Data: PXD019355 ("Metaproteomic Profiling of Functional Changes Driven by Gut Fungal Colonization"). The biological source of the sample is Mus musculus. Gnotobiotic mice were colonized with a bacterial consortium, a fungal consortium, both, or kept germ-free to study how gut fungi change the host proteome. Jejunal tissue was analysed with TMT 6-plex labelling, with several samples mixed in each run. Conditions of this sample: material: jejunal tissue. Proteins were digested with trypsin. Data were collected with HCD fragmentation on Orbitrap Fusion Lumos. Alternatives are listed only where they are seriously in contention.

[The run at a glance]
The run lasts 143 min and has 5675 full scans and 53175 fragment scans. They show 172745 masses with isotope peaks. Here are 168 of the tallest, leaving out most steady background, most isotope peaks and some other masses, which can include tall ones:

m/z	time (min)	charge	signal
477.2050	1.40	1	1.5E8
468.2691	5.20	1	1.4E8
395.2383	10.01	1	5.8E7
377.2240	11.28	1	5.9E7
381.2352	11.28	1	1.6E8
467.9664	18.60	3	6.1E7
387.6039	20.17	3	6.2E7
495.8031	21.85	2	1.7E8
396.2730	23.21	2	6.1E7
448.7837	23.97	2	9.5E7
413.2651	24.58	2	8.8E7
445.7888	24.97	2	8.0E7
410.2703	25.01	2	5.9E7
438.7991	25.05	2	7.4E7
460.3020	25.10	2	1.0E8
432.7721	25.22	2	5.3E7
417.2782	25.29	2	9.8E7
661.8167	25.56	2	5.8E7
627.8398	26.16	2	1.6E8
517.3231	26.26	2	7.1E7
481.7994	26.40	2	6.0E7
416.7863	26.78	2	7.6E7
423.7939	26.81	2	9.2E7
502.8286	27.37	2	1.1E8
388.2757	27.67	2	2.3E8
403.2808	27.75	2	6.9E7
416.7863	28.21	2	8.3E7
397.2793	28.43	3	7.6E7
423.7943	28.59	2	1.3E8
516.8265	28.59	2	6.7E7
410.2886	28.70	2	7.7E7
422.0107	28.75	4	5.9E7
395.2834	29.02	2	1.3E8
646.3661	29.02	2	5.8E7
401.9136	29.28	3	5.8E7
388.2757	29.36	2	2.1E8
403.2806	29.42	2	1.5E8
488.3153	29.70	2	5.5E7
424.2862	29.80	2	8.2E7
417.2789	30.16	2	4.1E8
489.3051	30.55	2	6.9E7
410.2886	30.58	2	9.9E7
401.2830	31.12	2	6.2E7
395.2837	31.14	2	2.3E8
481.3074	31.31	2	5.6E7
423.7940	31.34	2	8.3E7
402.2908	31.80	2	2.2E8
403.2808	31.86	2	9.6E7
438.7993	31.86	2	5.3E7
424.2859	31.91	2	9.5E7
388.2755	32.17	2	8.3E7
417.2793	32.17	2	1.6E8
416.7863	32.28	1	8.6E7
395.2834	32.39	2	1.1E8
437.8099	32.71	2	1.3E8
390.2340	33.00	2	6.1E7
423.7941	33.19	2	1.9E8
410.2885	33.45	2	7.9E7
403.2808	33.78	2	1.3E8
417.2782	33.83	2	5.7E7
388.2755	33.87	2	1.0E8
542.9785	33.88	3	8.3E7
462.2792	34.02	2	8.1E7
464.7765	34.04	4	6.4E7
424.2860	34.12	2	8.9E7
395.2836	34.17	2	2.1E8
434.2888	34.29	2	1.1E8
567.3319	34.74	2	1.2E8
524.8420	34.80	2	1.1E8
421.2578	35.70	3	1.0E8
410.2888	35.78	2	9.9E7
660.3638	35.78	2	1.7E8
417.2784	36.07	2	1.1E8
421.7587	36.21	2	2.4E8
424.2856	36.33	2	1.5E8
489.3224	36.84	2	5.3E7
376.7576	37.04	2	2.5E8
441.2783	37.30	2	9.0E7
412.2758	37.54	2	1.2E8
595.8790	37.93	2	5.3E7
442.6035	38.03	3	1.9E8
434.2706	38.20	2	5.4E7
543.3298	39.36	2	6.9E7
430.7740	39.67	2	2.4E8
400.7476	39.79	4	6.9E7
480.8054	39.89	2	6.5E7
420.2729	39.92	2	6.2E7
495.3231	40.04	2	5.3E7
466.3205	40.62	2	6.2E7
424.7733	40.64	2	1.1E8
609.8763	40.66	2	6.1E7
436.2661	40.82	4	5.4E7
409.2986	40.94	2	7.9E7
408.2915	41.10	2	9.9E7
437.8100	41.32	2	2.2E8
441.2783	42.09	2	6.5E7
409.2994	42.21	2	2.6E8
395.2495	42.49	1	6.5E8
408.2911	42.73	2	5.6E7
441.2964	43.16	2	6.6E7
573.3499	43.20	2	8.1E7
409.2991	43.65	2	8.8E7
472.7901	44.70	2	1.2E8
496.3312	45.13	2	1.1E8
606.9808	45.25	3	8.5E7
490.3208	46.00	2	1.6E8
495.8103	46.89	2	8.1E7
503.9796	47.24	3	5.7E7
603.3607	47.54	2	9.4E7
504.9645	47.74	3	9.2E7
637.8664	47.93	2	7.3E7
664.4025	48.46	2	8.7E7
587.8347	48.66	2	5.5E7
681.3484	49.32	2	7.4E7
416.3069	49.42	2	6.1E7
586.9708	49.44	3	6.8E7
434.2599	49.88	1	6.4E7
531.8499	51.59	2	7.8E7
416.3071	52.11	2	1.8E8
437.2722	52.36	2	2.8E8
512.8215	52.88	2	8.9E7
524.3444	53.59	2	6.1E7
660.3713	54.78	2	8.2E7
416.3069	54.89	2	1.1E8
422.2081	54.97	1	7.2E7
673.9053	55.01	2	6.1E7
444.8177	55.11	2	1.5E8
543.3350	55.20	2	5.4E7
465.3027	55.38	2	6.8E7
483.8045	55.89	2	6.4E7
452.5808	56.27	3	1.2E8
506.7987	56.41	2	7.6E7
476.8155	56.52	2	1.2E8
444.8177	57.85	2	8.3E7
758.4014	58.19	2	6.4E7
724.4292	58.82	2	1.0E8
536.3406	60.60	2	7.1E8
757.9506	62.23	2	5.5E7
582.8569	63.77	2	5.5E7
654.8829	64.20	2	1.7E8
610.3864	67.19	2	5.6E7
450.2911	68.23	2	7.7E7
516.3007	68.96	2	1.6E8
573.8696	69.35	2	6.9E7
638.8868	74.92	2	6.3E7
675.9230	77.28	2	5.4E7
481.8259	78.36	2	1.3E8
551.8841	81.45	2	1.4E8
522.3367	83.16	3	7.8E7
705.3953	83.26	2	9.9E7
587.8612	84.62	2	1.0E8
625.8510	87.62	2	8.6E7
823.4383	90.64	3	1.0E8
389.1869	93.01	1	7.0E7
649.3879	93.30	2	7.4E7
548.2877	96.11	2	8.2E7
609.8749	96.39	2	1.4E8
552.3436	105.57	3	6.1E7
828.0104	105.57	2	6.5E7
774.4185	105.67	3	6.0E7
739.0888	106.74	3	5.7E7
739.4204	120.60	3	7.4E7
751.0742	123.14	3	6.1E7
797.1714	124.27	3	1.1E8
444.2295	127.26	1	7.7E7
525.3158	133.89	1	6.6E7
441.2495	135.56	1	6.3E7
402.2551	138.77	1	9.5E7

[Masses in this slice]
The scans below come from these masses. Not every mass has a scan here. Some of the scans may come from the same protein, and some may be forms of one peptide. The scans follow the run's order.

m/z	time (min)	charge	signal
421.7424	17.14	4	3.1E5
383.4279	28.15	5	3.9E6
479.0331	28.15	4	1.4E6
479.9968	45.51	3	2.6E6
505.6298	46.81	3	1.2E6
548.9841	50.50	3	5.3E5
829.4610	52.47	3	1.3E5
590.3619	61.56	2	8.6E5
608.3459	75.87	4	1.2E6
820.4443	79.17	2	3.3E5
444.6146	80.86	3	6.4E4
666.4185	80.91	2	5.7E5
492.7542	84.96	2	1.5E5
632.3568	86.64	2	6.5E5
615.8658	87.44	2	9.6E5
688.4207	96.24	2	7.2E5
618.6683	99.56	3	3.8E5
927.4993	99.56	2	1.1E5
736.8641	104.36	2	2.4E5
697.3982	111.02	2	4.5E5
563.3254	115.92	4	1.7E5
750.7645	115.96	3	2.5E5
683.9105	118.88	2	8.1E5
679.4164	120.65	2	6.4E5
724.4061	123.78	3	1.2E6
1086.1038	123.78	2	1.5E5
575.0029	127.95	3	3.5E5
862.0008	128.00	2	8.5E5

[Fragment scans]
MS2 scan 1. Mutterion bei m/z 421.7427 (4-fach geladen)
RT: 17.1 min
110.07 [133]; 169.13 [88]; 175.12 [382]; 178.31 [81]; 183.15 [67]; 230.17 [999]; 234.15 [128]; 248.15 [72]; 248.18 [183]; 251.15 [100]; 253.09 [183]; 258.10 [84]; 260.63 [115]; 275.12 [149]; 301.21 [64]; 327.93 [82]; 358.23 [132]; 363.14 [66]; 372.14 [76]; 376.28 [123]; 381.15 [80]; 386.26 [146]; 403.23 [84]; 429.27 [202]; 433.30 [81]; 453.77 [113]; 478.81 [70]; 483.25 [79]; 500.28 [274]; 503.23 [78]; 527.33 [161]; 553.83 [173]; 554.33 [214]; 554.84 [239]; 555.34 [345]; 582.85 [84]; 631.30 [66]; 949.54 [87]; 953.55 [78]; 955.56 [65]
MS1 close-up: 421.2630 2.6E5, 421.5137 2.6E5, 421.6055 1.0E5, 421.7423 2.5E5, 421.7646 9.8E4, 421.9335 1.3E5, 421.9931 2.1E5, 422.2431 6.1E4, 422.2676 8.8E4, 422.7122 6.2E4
Interpreted peaks: 110.07 -> imm. H, 175.12 -> y1, 230.17 -> tag ion, 251.15 -> b2, 381.15 -> int. HDQ, 403.23 -> y3, 429.27 -> y5++, 478.81 -> y6++, 483.25 -> y4-NH3, 500.28 -> y4, 503.23 -> b4, 527.33 -> y7++, 582.85 -> y8-NH3++, 631.30 -> b5
Putative IDs:
- IHHDQPVK(tmt)PLDR [0.99]

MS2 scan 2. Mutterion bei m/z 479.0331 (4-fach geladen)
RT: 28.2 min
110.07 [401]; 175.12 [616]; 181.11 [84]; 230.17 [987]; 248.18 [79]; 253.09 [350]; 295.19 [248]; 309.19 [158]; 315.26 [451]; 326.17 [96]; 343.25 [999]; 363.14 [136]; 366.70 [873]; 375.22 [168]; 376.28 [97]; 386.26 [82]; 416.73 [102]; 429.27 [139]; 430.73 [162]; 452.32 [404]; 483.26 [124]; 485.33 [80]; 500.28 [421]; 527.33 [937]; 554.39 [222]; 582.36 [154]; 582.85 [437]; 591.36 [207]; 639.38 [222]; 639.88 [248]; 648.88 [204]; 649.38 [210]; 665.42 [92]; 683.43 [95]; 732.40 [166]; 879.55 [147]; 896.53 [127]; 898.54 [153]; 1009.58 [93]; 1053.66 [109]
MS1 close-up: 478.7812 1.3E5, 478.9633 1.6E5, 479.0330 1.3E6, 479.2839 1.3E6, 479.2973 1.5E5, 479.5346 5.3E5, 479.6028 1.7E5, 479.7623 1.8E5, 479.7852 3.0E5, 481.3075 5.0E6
Against scan 1, this peptide measures about 229.16 Da heavier. Recurring here: scan 1's y1, y4, y5++ and y7++. Shifted by that mass: scan 1's b4 to 732.40.
Interpreted peaks: 110.07 -> imm. H, 175.12 -> y1, 230.17 -> tag ion, 253.09 -> int. HD, 309.19 -> b3++, 315.26 -> a1, 326.17 -> int. PLD, 343.25 -> b1, 366.70 -> b4++, 429.27 -> y5++, 430.73 -> b5++, 452.32 -> a2, 483.26 -> y4-NH3, 500.28 -> y4, 527.33 -> y7++, 554.39 -> int. PVK(tmt), 582.36 -> y8-H2O++, 582.85 -> y8-NH3++, 591.36 -> y8++, 648.88 -> y9++, 649.38 -> y9++ isotope, 683.43 -> int. K(tmt)PLD, 732.40 -> b4, 879.55 -> int. PVK(tmt)PLD, 1053.66 -> y7
Putative IDs:
- (tmt)-IHHDQPVK(tmt)PLDR [0.99]

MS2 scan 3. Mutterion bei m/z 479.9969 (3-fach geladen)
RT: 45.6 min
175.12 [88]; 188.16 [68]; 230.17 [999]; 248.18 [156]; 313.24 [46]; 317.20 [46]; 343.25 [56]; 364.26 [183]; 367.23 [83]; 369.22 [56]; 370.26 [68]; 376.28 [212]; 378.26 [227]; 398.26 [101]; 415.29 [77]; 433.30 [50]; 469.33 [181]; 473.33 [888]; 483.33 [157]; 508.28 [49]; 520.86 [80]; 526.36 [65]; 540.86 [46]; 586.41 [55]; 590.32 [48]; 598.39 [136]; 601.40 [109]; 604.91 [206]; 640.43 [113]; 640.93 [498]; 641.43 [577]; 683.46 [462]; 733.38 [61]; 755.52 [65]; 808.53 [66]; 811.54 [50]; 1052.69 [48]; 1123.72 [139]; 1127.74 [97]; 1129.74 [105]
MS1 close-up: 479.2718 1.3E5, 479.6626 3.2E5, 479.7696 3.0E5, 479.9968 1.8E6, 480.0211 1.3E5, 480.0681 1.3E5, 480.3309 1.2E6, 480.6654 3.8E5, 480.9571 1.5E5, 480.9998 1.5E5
Interpreted peaks: 230.17 -> tag ion, 370.26 -> a2, 376.28 -> y1, 378.26 -> b3++, 398.26 -> b2, 473.33 -> y2, 483.33 -> b5++, 520.86 -> y5++, 526.36 -> int. AK(tmt)P, 586.41 -> y3, 683.46 -> y4, 755.52 -> b3
Putative IDs:
- (tmt)-PAK(tmt)PLPK(tmt) [0.99]

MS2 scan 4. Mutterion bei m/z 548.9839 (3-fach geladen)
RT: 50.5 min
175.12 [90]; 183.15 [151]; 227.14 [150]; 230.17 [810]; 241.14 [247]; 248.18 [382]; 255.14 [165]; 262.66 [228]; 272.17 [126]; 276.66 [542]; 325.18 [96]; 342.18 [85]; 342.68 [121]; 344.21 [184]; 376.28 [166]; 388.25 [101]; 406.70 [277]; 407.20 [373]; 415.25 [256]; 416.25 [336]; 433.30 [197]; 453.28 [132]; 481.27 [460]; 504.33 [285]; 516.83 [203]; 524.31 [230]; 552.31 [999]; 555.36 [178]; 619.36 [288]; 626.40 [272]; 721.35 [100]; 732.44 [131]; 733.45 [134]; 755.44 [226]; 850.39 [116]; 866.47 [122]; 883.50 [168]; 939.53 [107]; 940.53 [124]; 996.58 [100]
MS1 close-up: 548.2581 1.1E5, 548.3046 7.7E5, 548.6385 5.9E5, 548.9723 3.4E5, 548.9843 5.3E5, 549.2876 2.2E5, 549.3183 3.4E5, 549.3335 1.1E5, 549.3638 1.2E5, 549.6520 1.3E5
Interpreted peaks: 175.12 -> y1, 230.17 -> tag ion, 241.14 -> b2++, 255.14 -> y2-NH3, 272.17 -> y2, 276.66 -> b3++, 325.18 -> b4++, 344.21 -> b1, 453.28 -> a2, 481.27 -> b2, 524.31 -> a3, 552.31 -> b3, 555.36 -> y5, 626.40 -> y6, 755.44 -> y7, 866.47 -> y8-NH3, 883.50 -> y8, 996.58 -> y9
Putative IDs:
- (tmt)-NHAPLQEAAVIPR [0.99]

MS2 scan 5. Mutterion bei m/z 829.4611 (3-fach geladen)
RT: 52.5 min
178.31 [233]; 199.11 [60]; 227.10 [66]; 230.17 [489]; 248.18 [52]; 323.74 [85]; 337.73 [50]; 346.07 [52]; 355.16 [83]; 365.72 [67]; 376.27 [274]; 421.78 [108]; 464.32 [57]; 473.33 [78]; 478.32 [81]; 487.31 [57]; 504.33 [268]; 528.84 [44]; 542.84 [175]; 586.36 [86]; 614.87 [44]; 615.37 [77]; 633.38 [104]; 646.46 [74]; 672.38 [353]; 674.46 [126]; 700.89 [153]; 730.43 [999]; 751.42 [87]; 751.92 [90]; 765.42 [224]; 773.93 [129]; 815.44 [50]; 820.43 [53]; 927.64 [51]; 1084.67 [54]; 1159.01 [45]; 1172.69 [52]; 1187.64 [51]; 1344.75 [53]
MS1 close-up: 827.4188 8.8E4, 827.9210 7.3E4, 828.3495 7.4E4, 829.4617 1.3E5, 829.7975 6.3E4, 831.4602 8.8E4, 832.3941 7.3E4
Interpreted peaks: 199.11 -> int. PE-CO, 227.10 -> int. PE, 230.17 -> tag ion, 337.73 -> b2++, 355.16 -> int. PEQ, 365.72 -> y4++, 376.27 -> y1, 421.78 -> b4++, 478.32 -> b5++, 487.31 -> y2-NH3, 504.33 -> y2, 542.84 -> b6++, 586.36 -> b7++, 614.87 -> b8++, 615.37 -> y3-H2O, 633.38 -> y3, 646.46 -> a2, 672.38 -> b9++, 674.46 -> b2, 700.89 -> b10++, 730.43 -> y4, 765.42 -> b11++, 820.43 -> b12-H2O++, 1084.67 -> b6
Putative IDs:
- (tmt)-SK(tmt)PALESGDGEQVPEQK(tmt) [0.99]

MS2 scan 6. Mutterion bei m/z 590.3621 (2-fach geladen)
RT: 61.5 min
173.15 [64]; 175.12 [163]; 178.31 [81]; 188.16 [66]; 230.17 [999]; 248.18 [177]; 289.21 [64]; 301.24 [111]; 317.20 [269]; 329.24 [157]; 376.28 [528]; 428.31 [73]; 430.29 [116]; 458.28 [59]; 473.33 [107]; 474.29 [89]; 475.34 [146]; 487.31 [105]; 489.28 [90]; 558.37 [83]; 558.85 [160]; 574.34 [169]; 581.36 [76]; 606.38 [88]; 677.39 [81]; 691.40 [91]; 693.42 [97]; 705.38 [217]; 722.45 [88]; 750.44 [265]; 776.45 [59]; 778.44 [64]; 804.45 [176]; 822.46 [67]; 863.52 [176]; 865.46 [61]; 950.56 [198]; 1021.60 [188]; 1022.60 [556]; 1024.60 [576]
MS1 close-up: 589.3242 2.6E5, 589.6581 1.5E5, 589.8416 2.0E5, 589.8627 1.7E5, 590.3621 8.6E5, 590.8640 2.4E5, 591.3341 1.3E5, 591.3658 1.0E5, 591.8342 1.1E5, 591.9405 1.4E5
Interpreted peaks: 230.17 -> tag ion, 289.21 -> a1, 317.20 -> b1, 376.28 -> y1, 430.29 -> b2, 475.34 -> y2, 487.31 -> b3, 574.34 -> b4, 581.36 -> precursor-H2O++, 606.38 -> y3, 677.39 -> a5, 693.42 -> y4, 705.38 -> b5, 750.44 -> y5, 776.45 -> a6, 804.45 -> b6, 863.52 -> y6
Putative IDs:
- (tmt)-SLGSMVK(tmt) [0.99]

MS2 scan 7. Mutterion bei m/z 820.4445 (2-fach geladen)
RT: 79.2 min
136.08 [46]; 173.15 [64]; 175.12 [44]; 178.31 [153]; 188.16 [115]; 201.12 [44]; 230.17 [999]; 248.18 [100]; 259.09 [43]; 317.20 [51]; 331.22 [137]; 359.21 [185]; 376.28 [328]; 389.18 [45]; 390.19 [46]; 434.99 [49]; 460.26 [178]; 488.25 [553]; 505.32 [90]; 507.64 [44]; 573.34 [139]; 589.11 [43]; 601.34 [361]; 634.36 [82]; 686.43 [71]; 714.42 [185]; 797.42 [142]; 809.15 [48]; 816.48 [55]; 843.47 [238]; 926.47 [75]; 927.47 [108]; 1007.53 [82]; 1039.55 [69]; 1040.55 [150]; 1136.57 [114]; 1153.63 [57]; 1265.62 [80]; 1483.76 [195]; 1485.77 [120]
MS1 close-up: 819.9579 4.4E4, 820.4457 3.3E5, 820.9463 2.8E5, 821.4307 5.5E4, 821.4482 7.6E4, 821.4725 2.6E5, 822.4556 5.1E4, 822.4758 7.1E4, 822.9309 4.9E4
Interpreted peaks: 136.08 -> imm. Y, 230.17 -> tag ion, 259.09 -> int. EE, 331.22 -> a1, 359.21 -> b1, 376.28 -> y1, 460.26 -> a2, 488.25 -> b2, 505.32 -> y2, 573.34 -> a3, 601.34 -> b3, 634.36 -> y3, 686.43 -> a4, 714.42 -> b4, 797.42 -> y4, 843.47 -> b5, 926.47 -> y5, 1039.55 -> y6
Putative IDs:
- (tmt)-EELLEYEEK(tmt) [0.99]

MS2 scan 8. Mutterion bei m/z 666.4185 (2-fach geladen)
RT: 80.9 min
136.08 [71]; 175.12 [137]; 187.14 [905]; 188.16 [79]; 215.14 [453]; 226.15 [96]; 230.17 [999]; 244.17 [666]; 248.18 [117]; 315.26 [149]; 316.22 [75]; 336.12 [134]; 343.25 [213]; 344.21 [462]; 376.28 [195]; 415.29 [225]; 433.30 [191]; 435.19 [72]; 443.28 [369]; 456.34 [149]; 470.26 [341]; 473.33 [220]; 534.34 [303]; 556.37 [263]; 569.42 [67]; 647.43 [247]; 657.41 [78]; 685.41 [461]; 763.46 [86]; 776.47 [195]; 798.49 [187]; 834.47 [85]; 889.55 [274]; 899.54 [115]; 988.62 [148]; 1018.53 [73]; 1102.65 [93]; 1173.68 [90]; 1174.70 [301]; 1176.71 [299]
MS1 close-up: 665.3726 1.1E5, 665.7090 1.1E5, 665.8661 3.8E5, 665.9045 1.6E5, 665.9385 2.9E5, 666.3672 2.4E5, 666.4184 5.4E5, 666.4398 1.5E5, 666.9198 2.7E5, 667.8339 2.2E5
Interpreted peaks: 230.17 -> tag ion, 316.22 -> a1, 344.21 -> b1, 376.28 -> y1, 415.29 -> a2, 433.30 -> y2, 443.28 -> b2, 534.34 -> y3, 556.37 -> b3, 647.43 -> y4, 657.41 -> precursor-H2O++, 685.41 -> b4, 776.47 -> y5, 798.49 -> b5, 889.55 -> y6, 899.54 -> b6, 988.62 -> y7
Putative IDs:
- (tmt)-NVLELTGK(tmt) [0.99]

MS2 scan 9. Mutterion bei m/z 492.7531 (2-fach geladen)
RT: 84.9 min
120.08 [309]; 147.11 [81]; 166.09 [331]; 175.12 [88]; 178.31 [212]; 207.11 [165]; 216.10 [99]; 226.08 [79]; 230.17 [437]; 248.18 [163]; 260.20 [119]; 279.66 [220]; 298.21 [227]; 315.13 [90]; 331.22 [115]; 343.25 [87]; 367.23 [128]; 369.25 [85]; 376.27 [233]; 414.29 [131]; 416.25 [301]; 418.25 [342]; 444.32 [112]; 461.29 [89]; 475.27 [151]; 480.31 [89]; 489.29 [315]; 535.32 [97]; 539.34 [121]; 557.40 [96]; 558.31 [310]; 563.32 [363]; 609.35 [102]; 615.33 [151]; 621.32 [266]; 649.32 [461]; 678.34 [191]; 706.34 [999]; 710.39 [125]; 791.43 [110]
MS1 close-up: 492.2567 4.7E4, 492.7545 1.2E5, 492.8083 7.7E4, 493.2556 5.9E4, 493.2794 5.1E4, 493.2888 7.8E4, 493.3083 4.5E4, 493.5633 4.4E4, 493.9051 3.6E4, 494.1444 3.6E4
Interpreted peaks: 120.08 -> imm. F, 166.09 -> y1, 230.17 -> tag ion, 331.22 -> b1, 418.25 -> b2, 461.29 -> a3, 489.29 -> b3, 621.32 -> a4, 649.32 -> b4, 678.34 -> a5, 706.34 -> b5
Putative IDs:
- (tmt)-TSAC(cam)GLF [0.99]

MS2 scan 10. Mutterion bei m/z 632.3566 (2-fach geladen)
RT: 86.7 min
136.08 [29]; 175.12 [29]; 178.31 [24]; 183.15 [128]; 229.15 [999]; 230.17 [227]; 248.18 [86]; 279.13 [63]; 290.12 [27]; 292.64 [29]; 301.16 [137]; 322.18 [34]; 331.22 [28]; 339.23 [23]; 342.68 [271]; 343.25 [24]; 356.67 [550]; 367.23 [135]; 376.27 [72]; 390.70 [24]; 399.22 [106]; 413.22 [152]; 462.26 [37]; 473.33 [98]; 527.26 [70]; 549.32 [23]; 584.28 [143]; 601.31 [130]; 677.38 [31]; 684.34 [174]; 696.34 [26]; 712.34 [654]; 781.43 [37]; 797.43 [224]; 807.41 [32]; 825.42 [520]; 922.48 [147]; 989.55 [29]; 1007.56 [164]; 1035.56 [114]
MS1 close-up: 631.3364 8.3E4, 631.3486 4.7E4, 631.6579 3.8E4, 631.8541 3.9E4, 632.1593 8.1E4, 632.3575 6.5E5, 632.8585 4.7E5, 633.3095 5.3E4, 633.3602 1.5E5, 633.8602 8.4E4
Interpreted peaks: 229.15 -> y2, 230.17 -> tag ion, 339.23 -> a1, 356.67 -> b4++, 367.23 -> b1, 413.22 -> b5++, 527.26 -> b2, 584.28 -> b3, 684.34 -> a4, 712.34 -> b4, 797.43 -> a5, 807.41 -> b5-H2O, 825.42 -> b5, 922.48 -> b6, 1007.56 -> a7, 1035.56 -> b7
Putative IDs:
- (tmt)-HC(cam)GQLPIPL [0.99]

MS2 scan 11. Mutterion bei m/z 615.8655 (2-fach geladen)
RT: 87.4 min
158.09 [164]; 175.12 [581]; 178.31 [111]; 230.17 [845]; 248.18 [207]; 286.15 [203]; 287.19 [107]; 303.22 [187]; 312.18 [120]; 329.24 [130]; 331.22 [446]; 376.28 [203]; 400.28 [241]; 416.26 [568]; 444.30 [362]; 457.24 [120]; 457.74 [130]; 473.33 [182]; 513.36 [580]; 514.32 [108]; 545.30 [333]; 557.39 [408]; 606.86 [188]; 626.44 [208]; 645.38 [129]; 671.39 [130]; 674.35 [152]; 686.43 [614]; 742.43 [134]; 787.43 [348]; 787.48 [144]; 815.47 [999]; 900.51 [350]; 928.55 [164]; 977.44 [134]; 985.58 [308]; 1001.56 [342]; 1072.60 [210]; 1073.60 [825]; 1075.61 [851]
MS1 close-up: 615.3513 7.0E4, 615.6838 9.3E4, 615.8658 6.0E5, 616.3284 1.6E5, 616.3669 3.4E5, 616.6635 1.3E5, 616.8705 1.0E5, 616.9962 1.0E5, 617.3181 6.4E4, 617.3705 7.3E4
Interpreted peaks: 158.09 -> y1-NH3, 175.12 -> y1, 230.17 -> tag ion, 286.15 -> y3-NH3, 303.22 -> a1, 331.22 -> b1, 416.26 -> y4, 444.30 -> b2, 545.30 -> y5, 557.39 -> b3, 606.86 -> precursor-H2O++, 674.35 -> y6, 686.43 -> b4, 787.43 -> y7, 787.48 -> a5, 815.47 -> b5, 900.51 -> y8, 928.55 -> b6, 985.58 -> b7
Putative IDs:
- (tmt)-TILEELGAR [0.99]

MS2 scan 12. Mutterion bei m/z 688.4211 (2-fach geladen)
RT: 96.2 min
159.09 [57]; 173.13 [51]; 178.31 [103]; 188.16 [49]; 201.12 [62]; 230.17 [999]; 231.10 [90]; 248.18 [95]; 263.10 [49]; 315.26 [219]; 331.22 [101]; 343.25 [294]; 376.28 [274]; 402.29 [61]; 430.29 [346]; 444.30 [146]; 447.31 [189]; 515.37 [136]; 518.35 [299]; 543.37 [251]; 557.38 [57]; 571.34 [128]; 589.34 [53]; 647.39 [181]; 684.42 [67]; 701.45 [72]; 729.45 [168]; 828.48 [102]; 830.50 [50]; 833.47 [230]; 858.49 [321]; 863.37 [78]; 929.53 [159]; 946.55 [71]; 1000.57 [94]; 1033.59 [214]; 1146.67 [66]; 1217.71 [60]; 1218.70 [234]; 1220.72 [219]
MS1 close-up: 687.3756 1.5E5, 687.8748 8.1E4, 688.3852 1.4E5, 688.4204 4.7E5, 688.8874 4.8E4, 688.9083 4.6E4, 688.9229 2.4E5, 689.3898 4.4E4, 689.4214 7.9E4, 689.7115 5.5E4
Interpreted peaks: 159.09 -> imm. W, 173.13 -> int. SL-CO, 201.12 -> int. SL, 230.17 -> tag ion, 315.26 -> a1, 343.25 -> b1, 376.28 -> y1, 402.29 -> a2, 430.29 -> b2, 447.31 -> y2, 515.37 -> a3, 518.35 -> y3, 543.37 -> b3, 647.39 -> y4, 701.45 -> a4, 729.45 -> b4, 830.50 -> a5, 833.47 -> y5, 858.49 -> b5, 929.53 -> b6, 946.55 -> y6, 1000.57 -> b7, 1033.59 -> y7
Putative IDs:
- (tmt)-LSLWEAAK(tmt) [0.99]

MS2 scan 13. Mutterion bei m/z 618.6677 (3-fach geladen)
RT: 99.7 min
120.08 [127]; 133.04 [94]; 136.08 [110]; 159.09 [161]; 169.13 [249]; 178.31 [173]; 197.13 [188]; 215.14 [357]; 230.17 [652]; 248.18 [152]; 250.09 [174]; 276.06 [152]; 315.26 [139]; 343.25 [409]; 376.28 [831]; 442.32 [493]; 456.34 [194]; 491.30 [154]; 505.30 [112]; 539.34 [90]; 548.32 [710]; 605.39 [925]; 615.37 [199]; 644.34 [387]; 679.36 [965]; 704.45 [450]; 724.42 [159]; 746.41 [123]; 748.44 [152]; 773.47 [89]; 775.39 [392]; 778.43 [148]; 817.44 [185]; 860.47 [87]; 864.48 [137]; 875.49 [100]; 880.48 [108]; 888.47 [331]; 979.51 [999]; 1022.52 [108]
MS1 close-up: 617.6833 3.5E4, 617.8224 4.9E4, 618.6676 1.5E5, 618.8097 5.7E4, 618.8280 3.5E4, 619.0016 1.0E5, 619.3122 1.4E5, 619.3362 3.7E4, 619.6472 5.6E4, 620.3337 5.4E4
Interpreted peaks: 133.04 -> imm. C(cam), 136.08 -> imm. Y, 169.13 -> int. PV-CO, 197.13 -> int. PV, 230.17 -> tag ion, 276.06 -> int. C(cam)D, 315.26 -> a1, 343.25 -> b1, 376.28 -> y1, 442.32 -> b2, 491.30 -> y2, 548.32 -> y3, 605.39 -> b3, 679.36 -> y4, 704.45 -> b4, 778.43 -> y5, 864.48 -> b5, 875.49 -> y6, 979.51 -> b6
Putative IDs:
- (tmt)-LVYVC(cam)DPVMGDK(tmt) [0.99]

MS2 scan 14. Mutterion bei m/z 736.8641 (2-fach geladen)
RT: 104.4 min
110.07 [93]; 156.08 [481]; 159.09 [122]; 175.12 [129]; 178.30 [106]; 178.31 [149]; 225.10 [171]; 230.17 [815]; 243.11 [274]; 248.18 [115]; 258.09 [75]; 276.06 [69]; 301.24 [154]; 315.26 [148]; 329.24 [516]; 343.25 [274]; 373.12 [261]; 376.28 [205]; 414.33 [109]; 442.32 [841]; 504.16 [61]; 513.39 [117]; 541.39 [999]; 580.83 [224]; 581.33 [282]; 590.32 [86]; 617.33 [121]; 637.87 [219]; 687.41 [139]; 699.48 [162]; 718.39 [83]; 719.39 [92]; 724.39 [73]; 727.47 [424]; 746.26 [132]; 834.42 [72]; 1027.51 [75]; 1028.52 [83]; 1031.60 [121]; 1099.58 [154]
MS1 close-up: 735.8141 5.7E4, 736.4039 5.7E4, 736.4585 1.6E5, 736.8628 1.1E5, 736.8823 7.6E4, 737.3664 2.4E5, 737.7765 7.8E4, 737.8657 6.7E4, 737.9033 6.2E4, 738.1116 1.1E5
Interpreted peaks: 110.07 -> imm. H, 156.08 -> y1, 159.09 -> imm. W, 225.10 -> y2-H2O, 230.17 -> tag ion, 243.11 -> y2, 258.09 -> int. PC(cam), 276.06 -> int. C(cam)D, 301.24 -> a1, 329.24 -> b1, 373.12 -> int. PC(cam)D, 414.33 -> a2, 442.32 -> b2, 504.16 -> int. PC(cam)DM, 513.39 -> a3, 541.39 -> b3, 699.48 -> a4, 727.47 -> b4, 746.26 -> y6, 1099.58 -> b7
Putative IDs:
- (tmt)-VLVWPC(cam)DMSH [0.99]

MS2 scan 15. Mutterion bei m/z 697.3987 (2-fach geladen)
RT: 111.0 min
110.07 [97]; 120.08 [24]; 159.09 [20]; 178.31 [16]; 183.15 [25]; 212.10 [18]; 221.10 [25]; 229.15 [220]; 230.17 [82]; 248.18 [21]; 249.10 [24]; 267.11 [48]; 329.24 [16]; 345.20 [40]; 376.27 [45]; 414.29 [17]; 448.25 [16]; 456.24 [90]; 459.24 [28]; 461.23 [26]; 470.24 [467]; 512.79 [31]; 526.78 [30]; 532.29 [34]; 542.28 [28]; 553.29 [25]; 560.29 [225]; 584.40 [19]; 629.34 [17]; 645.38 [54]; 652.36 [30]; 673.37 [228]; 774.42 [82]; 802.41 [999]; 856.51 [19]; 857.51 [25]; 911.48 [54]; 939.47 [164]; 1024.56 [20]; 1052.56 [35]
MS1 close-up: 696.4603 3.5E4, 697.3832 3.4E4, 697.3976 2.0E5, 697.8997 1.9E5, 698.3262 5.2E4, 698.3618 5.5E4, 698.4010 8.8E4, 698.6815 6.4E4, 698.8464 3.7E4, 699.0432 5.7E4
Interpreted peaks: 110.07 -> imm. H, 229.15 -> y2, 230.17 -> tag ion, 249.10 -> int. EH-H2O, 267.11 -> int. EH, 345.20 -> b1, 459.24 -> b2, 461.23 -> b6-H2O++, 470.24 -> b6++, 526.78 -> b7++, 532.29 -> a3, 542.28 -> b3-H2O, 560.29 -> b3, 645.38 -> a4, 673.37 -> b4, 774.42 -> a5, 802.41 -> b5, 911.48 -> a6, 939.47 -> b6, 1024.56 -> a7, 1052.56 -> b7
Putative IDs:
- (tmt)-DNTIEHLLPL [0.99]

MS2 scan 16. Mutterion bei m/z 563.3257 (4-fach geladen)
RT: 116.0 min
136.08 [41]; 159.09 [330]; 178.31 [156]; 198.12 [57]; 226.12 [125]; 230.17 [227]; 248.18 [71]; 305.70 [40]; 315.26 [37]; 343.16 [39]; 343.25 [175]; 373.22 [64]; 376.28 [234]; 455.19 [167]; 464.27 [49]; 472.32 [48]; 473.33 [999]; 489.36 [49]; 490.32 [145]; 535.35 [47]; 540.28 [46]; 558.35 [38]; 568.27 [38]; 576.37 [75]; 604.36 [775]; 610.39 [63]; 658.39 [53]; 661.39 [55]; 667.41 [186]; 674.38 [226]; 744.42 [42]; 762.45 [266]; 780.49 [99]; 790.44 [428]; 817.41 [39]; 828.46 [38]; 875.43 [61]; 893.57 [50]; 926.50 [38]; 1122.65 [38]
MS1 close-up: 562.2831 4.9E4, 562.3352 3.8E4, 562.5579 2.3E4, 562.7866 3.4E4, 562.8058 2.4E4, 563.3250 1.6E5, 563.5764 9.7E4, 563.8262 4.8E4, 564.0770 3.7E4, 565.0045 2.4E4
Interpreted peaks: 159.09 -> imm. W, 198.12 -> int. PQ-CO, 226.12 -> int. PQ, 230.17 -> tag ion, 305.70 -> y3++, 315.26 -> a1, 343.16 -> int. NDL, 343.25 -> b1, 376.28 -> y1, 455.19 -> int. PQND, 473.33 -> y2, 490.32 -> b2, 568.27 -> int. PQNDL, 576.37 -> a3, 604.36 -> b3, 610.39 -> y3, 667.41 -> y4, 674.38 -> y10++, 762.45 -> a4, 780.49 -> y5, 790.44 -> b4, 893.57 -> y6, 1122.65 -> y8
Putative IDs:
- (tmt)-LFNWIPQNDLLGHPK(tmt) [0.99]

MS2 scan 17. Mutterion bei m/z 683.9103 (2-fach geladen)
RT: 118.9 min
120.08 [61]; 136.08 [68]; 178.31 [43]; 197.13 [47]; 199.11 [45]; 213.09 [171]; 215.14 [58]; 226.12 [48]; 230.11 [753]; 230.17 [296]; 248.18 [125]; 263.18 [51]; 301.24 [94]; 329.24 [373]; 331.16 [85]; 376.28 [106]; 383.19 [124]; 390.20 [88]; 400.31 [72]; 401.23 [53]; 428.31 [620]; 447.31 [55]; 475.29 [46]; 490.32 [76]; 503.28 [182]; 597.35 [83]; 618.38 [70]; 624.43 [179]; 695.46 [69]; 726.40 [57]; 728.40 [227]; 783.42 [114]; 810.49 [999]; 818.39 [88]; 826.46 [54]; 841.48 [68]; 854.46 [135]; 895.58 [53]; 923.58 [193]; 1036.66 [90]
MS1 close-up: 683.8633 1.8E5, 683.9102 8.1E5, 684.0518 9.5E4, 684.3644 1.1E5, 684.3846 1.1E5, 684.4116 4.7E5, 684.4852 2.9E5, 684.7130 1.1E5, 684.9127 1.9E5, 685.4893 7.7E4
Interpreted peaks: 197.13 -> int. VP, 199.11 -> int. TP, 213.09 -> y2-NH3, 215.14 -> int. IT, 230.11 -> y2, 230.17 -> tag ion, 301.24 -> a1, 329.24 -> b1, 331.16 -> y3, 383.19 -> int. PVAD, 400.31 -> a2, 428.31 -> b2, 624.43 -> b4, 695.46 -> b5, 810.49 -> b6, 895.58 -> a7, 923.58 -> b7, 1036.66 -> b8
Putative IDs:
- (tmt)-VVPVADIITPN [0.99]

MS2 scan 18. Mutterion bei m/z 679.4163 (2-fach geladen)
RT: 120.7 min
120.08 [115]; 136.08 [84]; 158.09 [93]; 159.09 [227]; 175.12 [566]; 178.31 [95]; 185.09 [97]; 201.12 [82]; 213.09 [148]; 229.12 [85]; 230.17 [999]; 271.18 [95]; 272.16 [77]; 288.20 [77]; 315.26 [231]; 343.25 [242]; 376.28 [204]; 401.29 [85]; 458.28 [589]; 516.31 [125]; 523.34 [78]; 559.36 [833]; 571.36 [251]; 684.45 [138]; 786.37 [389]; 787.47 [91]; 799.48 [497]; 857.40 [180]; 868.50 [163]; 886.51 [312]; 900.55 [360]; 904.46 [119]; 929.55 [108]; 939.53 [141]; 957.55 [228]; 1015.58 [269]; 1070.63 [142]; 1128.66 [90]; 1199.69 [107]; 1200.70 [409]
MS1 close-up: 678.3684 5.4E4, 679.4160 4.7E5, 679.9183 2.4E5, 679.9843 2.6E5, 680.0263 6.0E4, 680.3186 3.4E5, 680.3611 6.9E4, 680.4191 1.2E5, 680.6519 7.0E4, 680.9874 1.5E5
Interpreted peaks: 158.09 -> y1-NH3, 175.12 -> y1, 201.12 -> int. DI-CO, 229.12 -> int. DI, 230.17 -> tag ion, 271.18 -> y2-NH3, 272.16 -> int. SAL, 288.20 -> y2, 315.26 -> a1, 343.25 -> b1, 401.29 -> y3, 458.28 -> b2, 559.36 -> y5, 571.36 -> b3, 684.45 -> b4, 787.47 -> y7, 799.48 -> b5, 868.50 -> b6-H2O, 886.51 -> b6, 900.55 -> y8, 929.55 -> a7, 939.53 -> b7-H2O, 957.55 -> b7, 1015.58 -> y9, 1070.63 -> b8
Putative IDs:
- (tmt)-IDILDSALLR [0.99]

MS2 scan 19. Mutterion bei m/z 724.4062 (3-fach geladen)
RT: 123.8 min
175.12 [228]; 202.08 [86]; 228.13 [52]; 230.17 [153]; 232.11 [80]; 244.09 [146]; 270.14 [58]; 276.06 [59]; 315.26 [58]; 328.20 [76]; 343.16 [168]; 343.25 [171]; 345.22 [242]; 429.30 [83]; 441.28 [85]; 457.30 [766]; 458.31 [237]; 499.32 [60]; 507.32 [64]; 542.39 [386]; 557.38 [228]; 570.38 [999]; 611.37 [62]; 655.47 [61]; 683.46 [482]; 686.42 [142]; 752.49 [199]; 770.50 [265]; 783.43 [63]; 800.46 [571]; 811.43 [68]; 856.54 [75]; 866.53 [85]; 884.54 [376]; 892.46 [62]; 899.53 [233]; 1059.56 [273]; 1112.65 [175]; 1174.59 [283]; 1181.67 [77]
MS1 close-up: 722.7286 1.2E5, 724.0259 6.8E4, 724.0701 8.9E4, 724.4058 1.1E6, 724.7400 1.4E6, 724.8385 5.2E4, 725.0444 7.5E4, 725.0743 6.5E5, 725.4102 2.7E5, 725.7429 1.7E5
Interpreted peaks: 175.12 -> y1, 202.08 -> int. SN, 228.13 -> int. NI, 230.17 -> tag ion, 244.09 -> int. NE, 276.06 -> int. DC(cam), 315.26 -> a1, 328.20 -> y3-NH3, 343.16 -> int. NLD, 343.25 -> b1, 345.22 -> y3, 429.30 -> a2, 441.28 -> y4-NH3, 457.30 -> b2, 458.31 -> y4, 542.39 -> a3, 557.38 -> y5, 570.38 -> b3, 655.47 -> a4, 683.46 -> b4, 686.42 -> y6, 752.49 -> b5-H2O, 770.50 -> b5, 783.43 -> y7-NH3, 800.46 -> y7, 856.54 -> a6, 866.53 -> b6-H2O, 884.54 -> b6, 899.53 -> y8, 1059.56 -> y9, 1112.65 -> b8, 1174.59 -> y10
Putative IDs:
- (tmt)-LNIISNLDC(cam)VNEVIGIR [0.99]

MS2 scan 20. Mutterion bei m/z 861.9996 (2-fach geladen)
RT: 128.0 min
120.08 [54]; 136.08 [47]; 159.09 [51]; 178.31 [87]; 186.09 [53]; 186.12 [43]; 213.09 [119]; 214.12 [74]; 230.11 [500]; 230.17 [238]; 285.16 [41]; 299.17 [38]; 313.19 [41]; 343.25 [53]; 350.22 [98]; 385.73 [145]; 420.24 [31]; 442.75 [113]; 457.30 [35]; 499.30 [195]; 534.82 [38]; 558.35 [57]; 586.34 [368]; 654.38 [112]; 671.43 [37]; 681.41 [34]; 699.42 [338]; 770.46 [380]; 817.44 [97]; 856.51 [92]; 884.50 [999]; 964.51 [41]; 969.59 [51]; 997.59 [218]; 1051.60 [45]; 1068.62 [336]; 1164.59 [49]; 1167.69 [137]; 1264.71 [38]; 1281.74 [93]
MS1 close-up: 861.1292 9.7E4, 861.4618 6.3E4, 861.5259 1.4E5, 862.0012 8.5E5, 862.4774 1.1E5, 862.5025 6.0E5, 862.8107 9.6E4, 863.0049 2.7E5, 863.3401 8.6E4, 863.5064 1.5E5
Interpreted peaks: 186.09 -> int. AN, 186.12 -> int. VN-CO, 213.09 -> y2-NH3, 214.12 -> int. VN, 230.11 -> y2, 230.17 -> tag ion, 285.16 -> int. AVN, 299.17 -> int. IAN, 313.19 -> int. VNV, 343.25 -> b1, 457.30 -> b2, 558.35 -> a3, 586.34 -> b3, 671.43 -> a4, 681.41 -> b4-H2O, 699.42 -> b4, 770.46 -> b5, 856.51 -> a6, 884.50 -> b6, 969.59 -> a7, 997.59 -> b7, 1051.60 -> b8-NH3, 1068.62 -> b8, 1167.69 -> b9, 1264.71 -> b10-NH3, 1281.74 -> b10
Putative IDs:
- (tmt)-LNEIANLAVNVIPN [0.99]

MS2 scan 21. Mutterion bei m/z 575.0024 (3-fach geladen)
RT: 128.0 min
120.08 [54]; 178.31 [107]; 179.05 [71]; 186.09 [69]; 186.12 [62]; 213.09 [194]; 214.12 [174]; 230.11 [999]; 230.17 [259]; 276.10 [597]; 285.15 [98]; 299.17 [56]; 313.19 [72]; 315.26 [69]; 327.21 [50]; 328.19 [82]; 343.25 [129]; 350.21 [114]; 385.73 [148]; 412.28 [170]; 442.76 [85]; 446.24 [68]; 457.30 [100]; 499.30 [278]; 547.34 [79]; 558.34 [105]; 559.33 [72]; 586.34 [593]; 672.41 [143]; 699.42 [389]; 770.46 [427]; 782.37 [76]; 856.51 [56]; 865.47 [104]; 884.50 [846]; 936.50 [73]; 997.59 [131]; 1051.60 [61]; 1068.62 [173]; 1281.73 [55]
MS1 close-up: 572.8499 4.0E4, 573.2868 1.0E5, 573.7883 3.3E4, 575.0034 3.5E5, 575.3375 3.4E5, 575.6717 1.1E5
The same neutral mass as scan 20, at another charge and at about the same time. The peaks in common include that scan's b3, b4, b5, b6, b7, b8, b10 and y2.
Interpreted peaks: 186.09 -> int. AN, 186.12 -> int. VN-CO, 213.09 -> y2-NH3, 214.12 -> int. VN, 230.11 -> y2, 230.17 -> tag ion, 285.15 -> int. AVN, 299.17 -> int. IAN, 313.19 -> int. VNV, 315.26 -> a1, 343.25 -> b1, 457.30 -> b2, 558.34 -> a3, 586.34 -> b3, 699.42 -> b4, 770.46 -> b5, 856.51 -> a6, 884.50 -> b6, 997.59 -> b7, 1051.60 -> b8-NH3, 1068.62 -> b8, 1281.73 -> b10
Putative IDs:
- (tmt)-LNEIANLAVNVIPN [0.99]

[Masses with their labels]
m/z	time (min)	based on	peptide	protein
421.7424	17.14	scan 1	IHHDQPVK(tmt)PLDR	Ugt2a3 (or a close relative)
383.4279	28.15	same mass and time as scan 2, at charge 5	(tmt)-IHHDQPVK(tmt)PLDR	Ugt2a3 (or a close relative)
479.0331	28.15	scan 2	(tmt)-IHHDQPVK(tmt)PLDR	Ugt2a3 (or a close relative)
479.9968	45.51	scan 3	(tmt)-PAK(tmt)PLPK(tmt)	Ugt2a3 (or a close relative)
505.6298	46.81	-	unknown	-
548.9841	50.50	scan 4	(tmt)-NHAPLQEAAVIPR	Jup
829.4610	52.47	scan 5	(tmt)-SK(tmt)PALESGDGEQVPEQK(tmt)	Usp5
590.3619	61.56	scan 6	(tmt)-SLGSMVK(tmt)	Ugt2a3 (or a close relative)
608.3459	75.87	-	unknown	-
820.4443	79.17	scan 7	(tmt)-EELLEYEEK(tmt)	Usp5
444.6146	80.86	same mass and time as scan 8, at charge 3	(tmt)-NVLELTGK(tmt)	Gatd3
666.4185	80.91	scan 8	(tmt)-NVLELTGK(tmt)	Gatd3
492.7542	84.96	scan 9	(tmt)-TSAC(cam)GLF	Ppp2r1a (or a close relative)
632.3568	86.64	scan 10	(tmt)-HC(cam)GQLPIPL	Ugt2a3
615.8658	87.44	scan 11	(tmt)-TILEELGAR	Ugt2a3
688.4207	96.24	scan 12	(tmt)-LSLWEAAK(tmt)	Ugt2a3
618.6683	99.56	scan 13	(tmt)-LVYVC(cam)DPVMGDK(tmt)	Pdxk
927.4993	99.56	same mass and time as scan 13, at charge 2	(tmt)-LVYVC(cam)DPVMGDK(tmt)	Pdxk
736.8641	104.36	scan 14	(tmt)-VLVWPC(cam)DMSH	Ugt2a3
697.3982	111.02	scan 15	(tmt)-DNTIEHLLPL	Ppp2r1a
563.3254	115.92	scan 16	(tmt)-LFNWIPQNDLLGHPK(tmt)	Ugt2a3
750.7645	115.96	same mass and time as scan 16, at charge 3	(tmt)-LFNWIPQNDLLGHPK(tmt)	Ugt2a3
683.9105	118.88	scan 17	(tmt)-VVPVADIITPN	Pdxk
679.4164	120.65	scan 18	(tmt)-IDILDSALLR	Psmc5
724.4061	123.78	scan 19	(tmt)-LNIISNLDC(cam)VNEVIGIR	Ppp2r1a (or a close relative)
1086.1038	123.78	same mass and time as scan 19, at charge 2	(tmt)-LNIISNLDC(cam)VNEVIGIR	Ppp2r1a (or a close relative)
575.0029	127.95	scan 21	(tmt)-LNEIANLAVNVIPN	Ugt2a3
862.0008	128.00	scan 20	(tmt)-LNEIANLAVNVIPN	Ugt2a3

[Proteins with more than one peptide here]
- Scans 1, 2, 3, 6, 10, 11, 12, 14, 16, 20 and 21: 9 peptides of UDP-glucuronosyltransferase 2A3 (Ugt2a3, Q8BWQ1). These scans cover residues 26-35, 41-49, 89-110, 183-191, 284-290, 308-314, 353-367 and 448-459 of its 534 residues. 3 of the peptides could also come from a close relative.
- Scans 5 and 7: 2 peptides of Ubiquitin carboxyl-terminal hydrolase 5 (Usp5, P56399). These scans cover residues 390-406 and 500-508 of its 858 residues.
- Scans 9, 15 and 19: 3 peptides of Serine/threonine-protein phosphatase 2A 65 kDa regulatory subunit A alpha isoform (Ppp2r1a, Q76MZ3). These scans cover residues 145-151, 359-368 and 382-398 of its 589 residues. 2 of the peptides could also come from a close relative.
- Scans 13 and 17: 2 peptides of Pyridoxal kinase (Pdxk, Q8K183). These scans cover residues 108-119 and 140-150 of its 312 residues.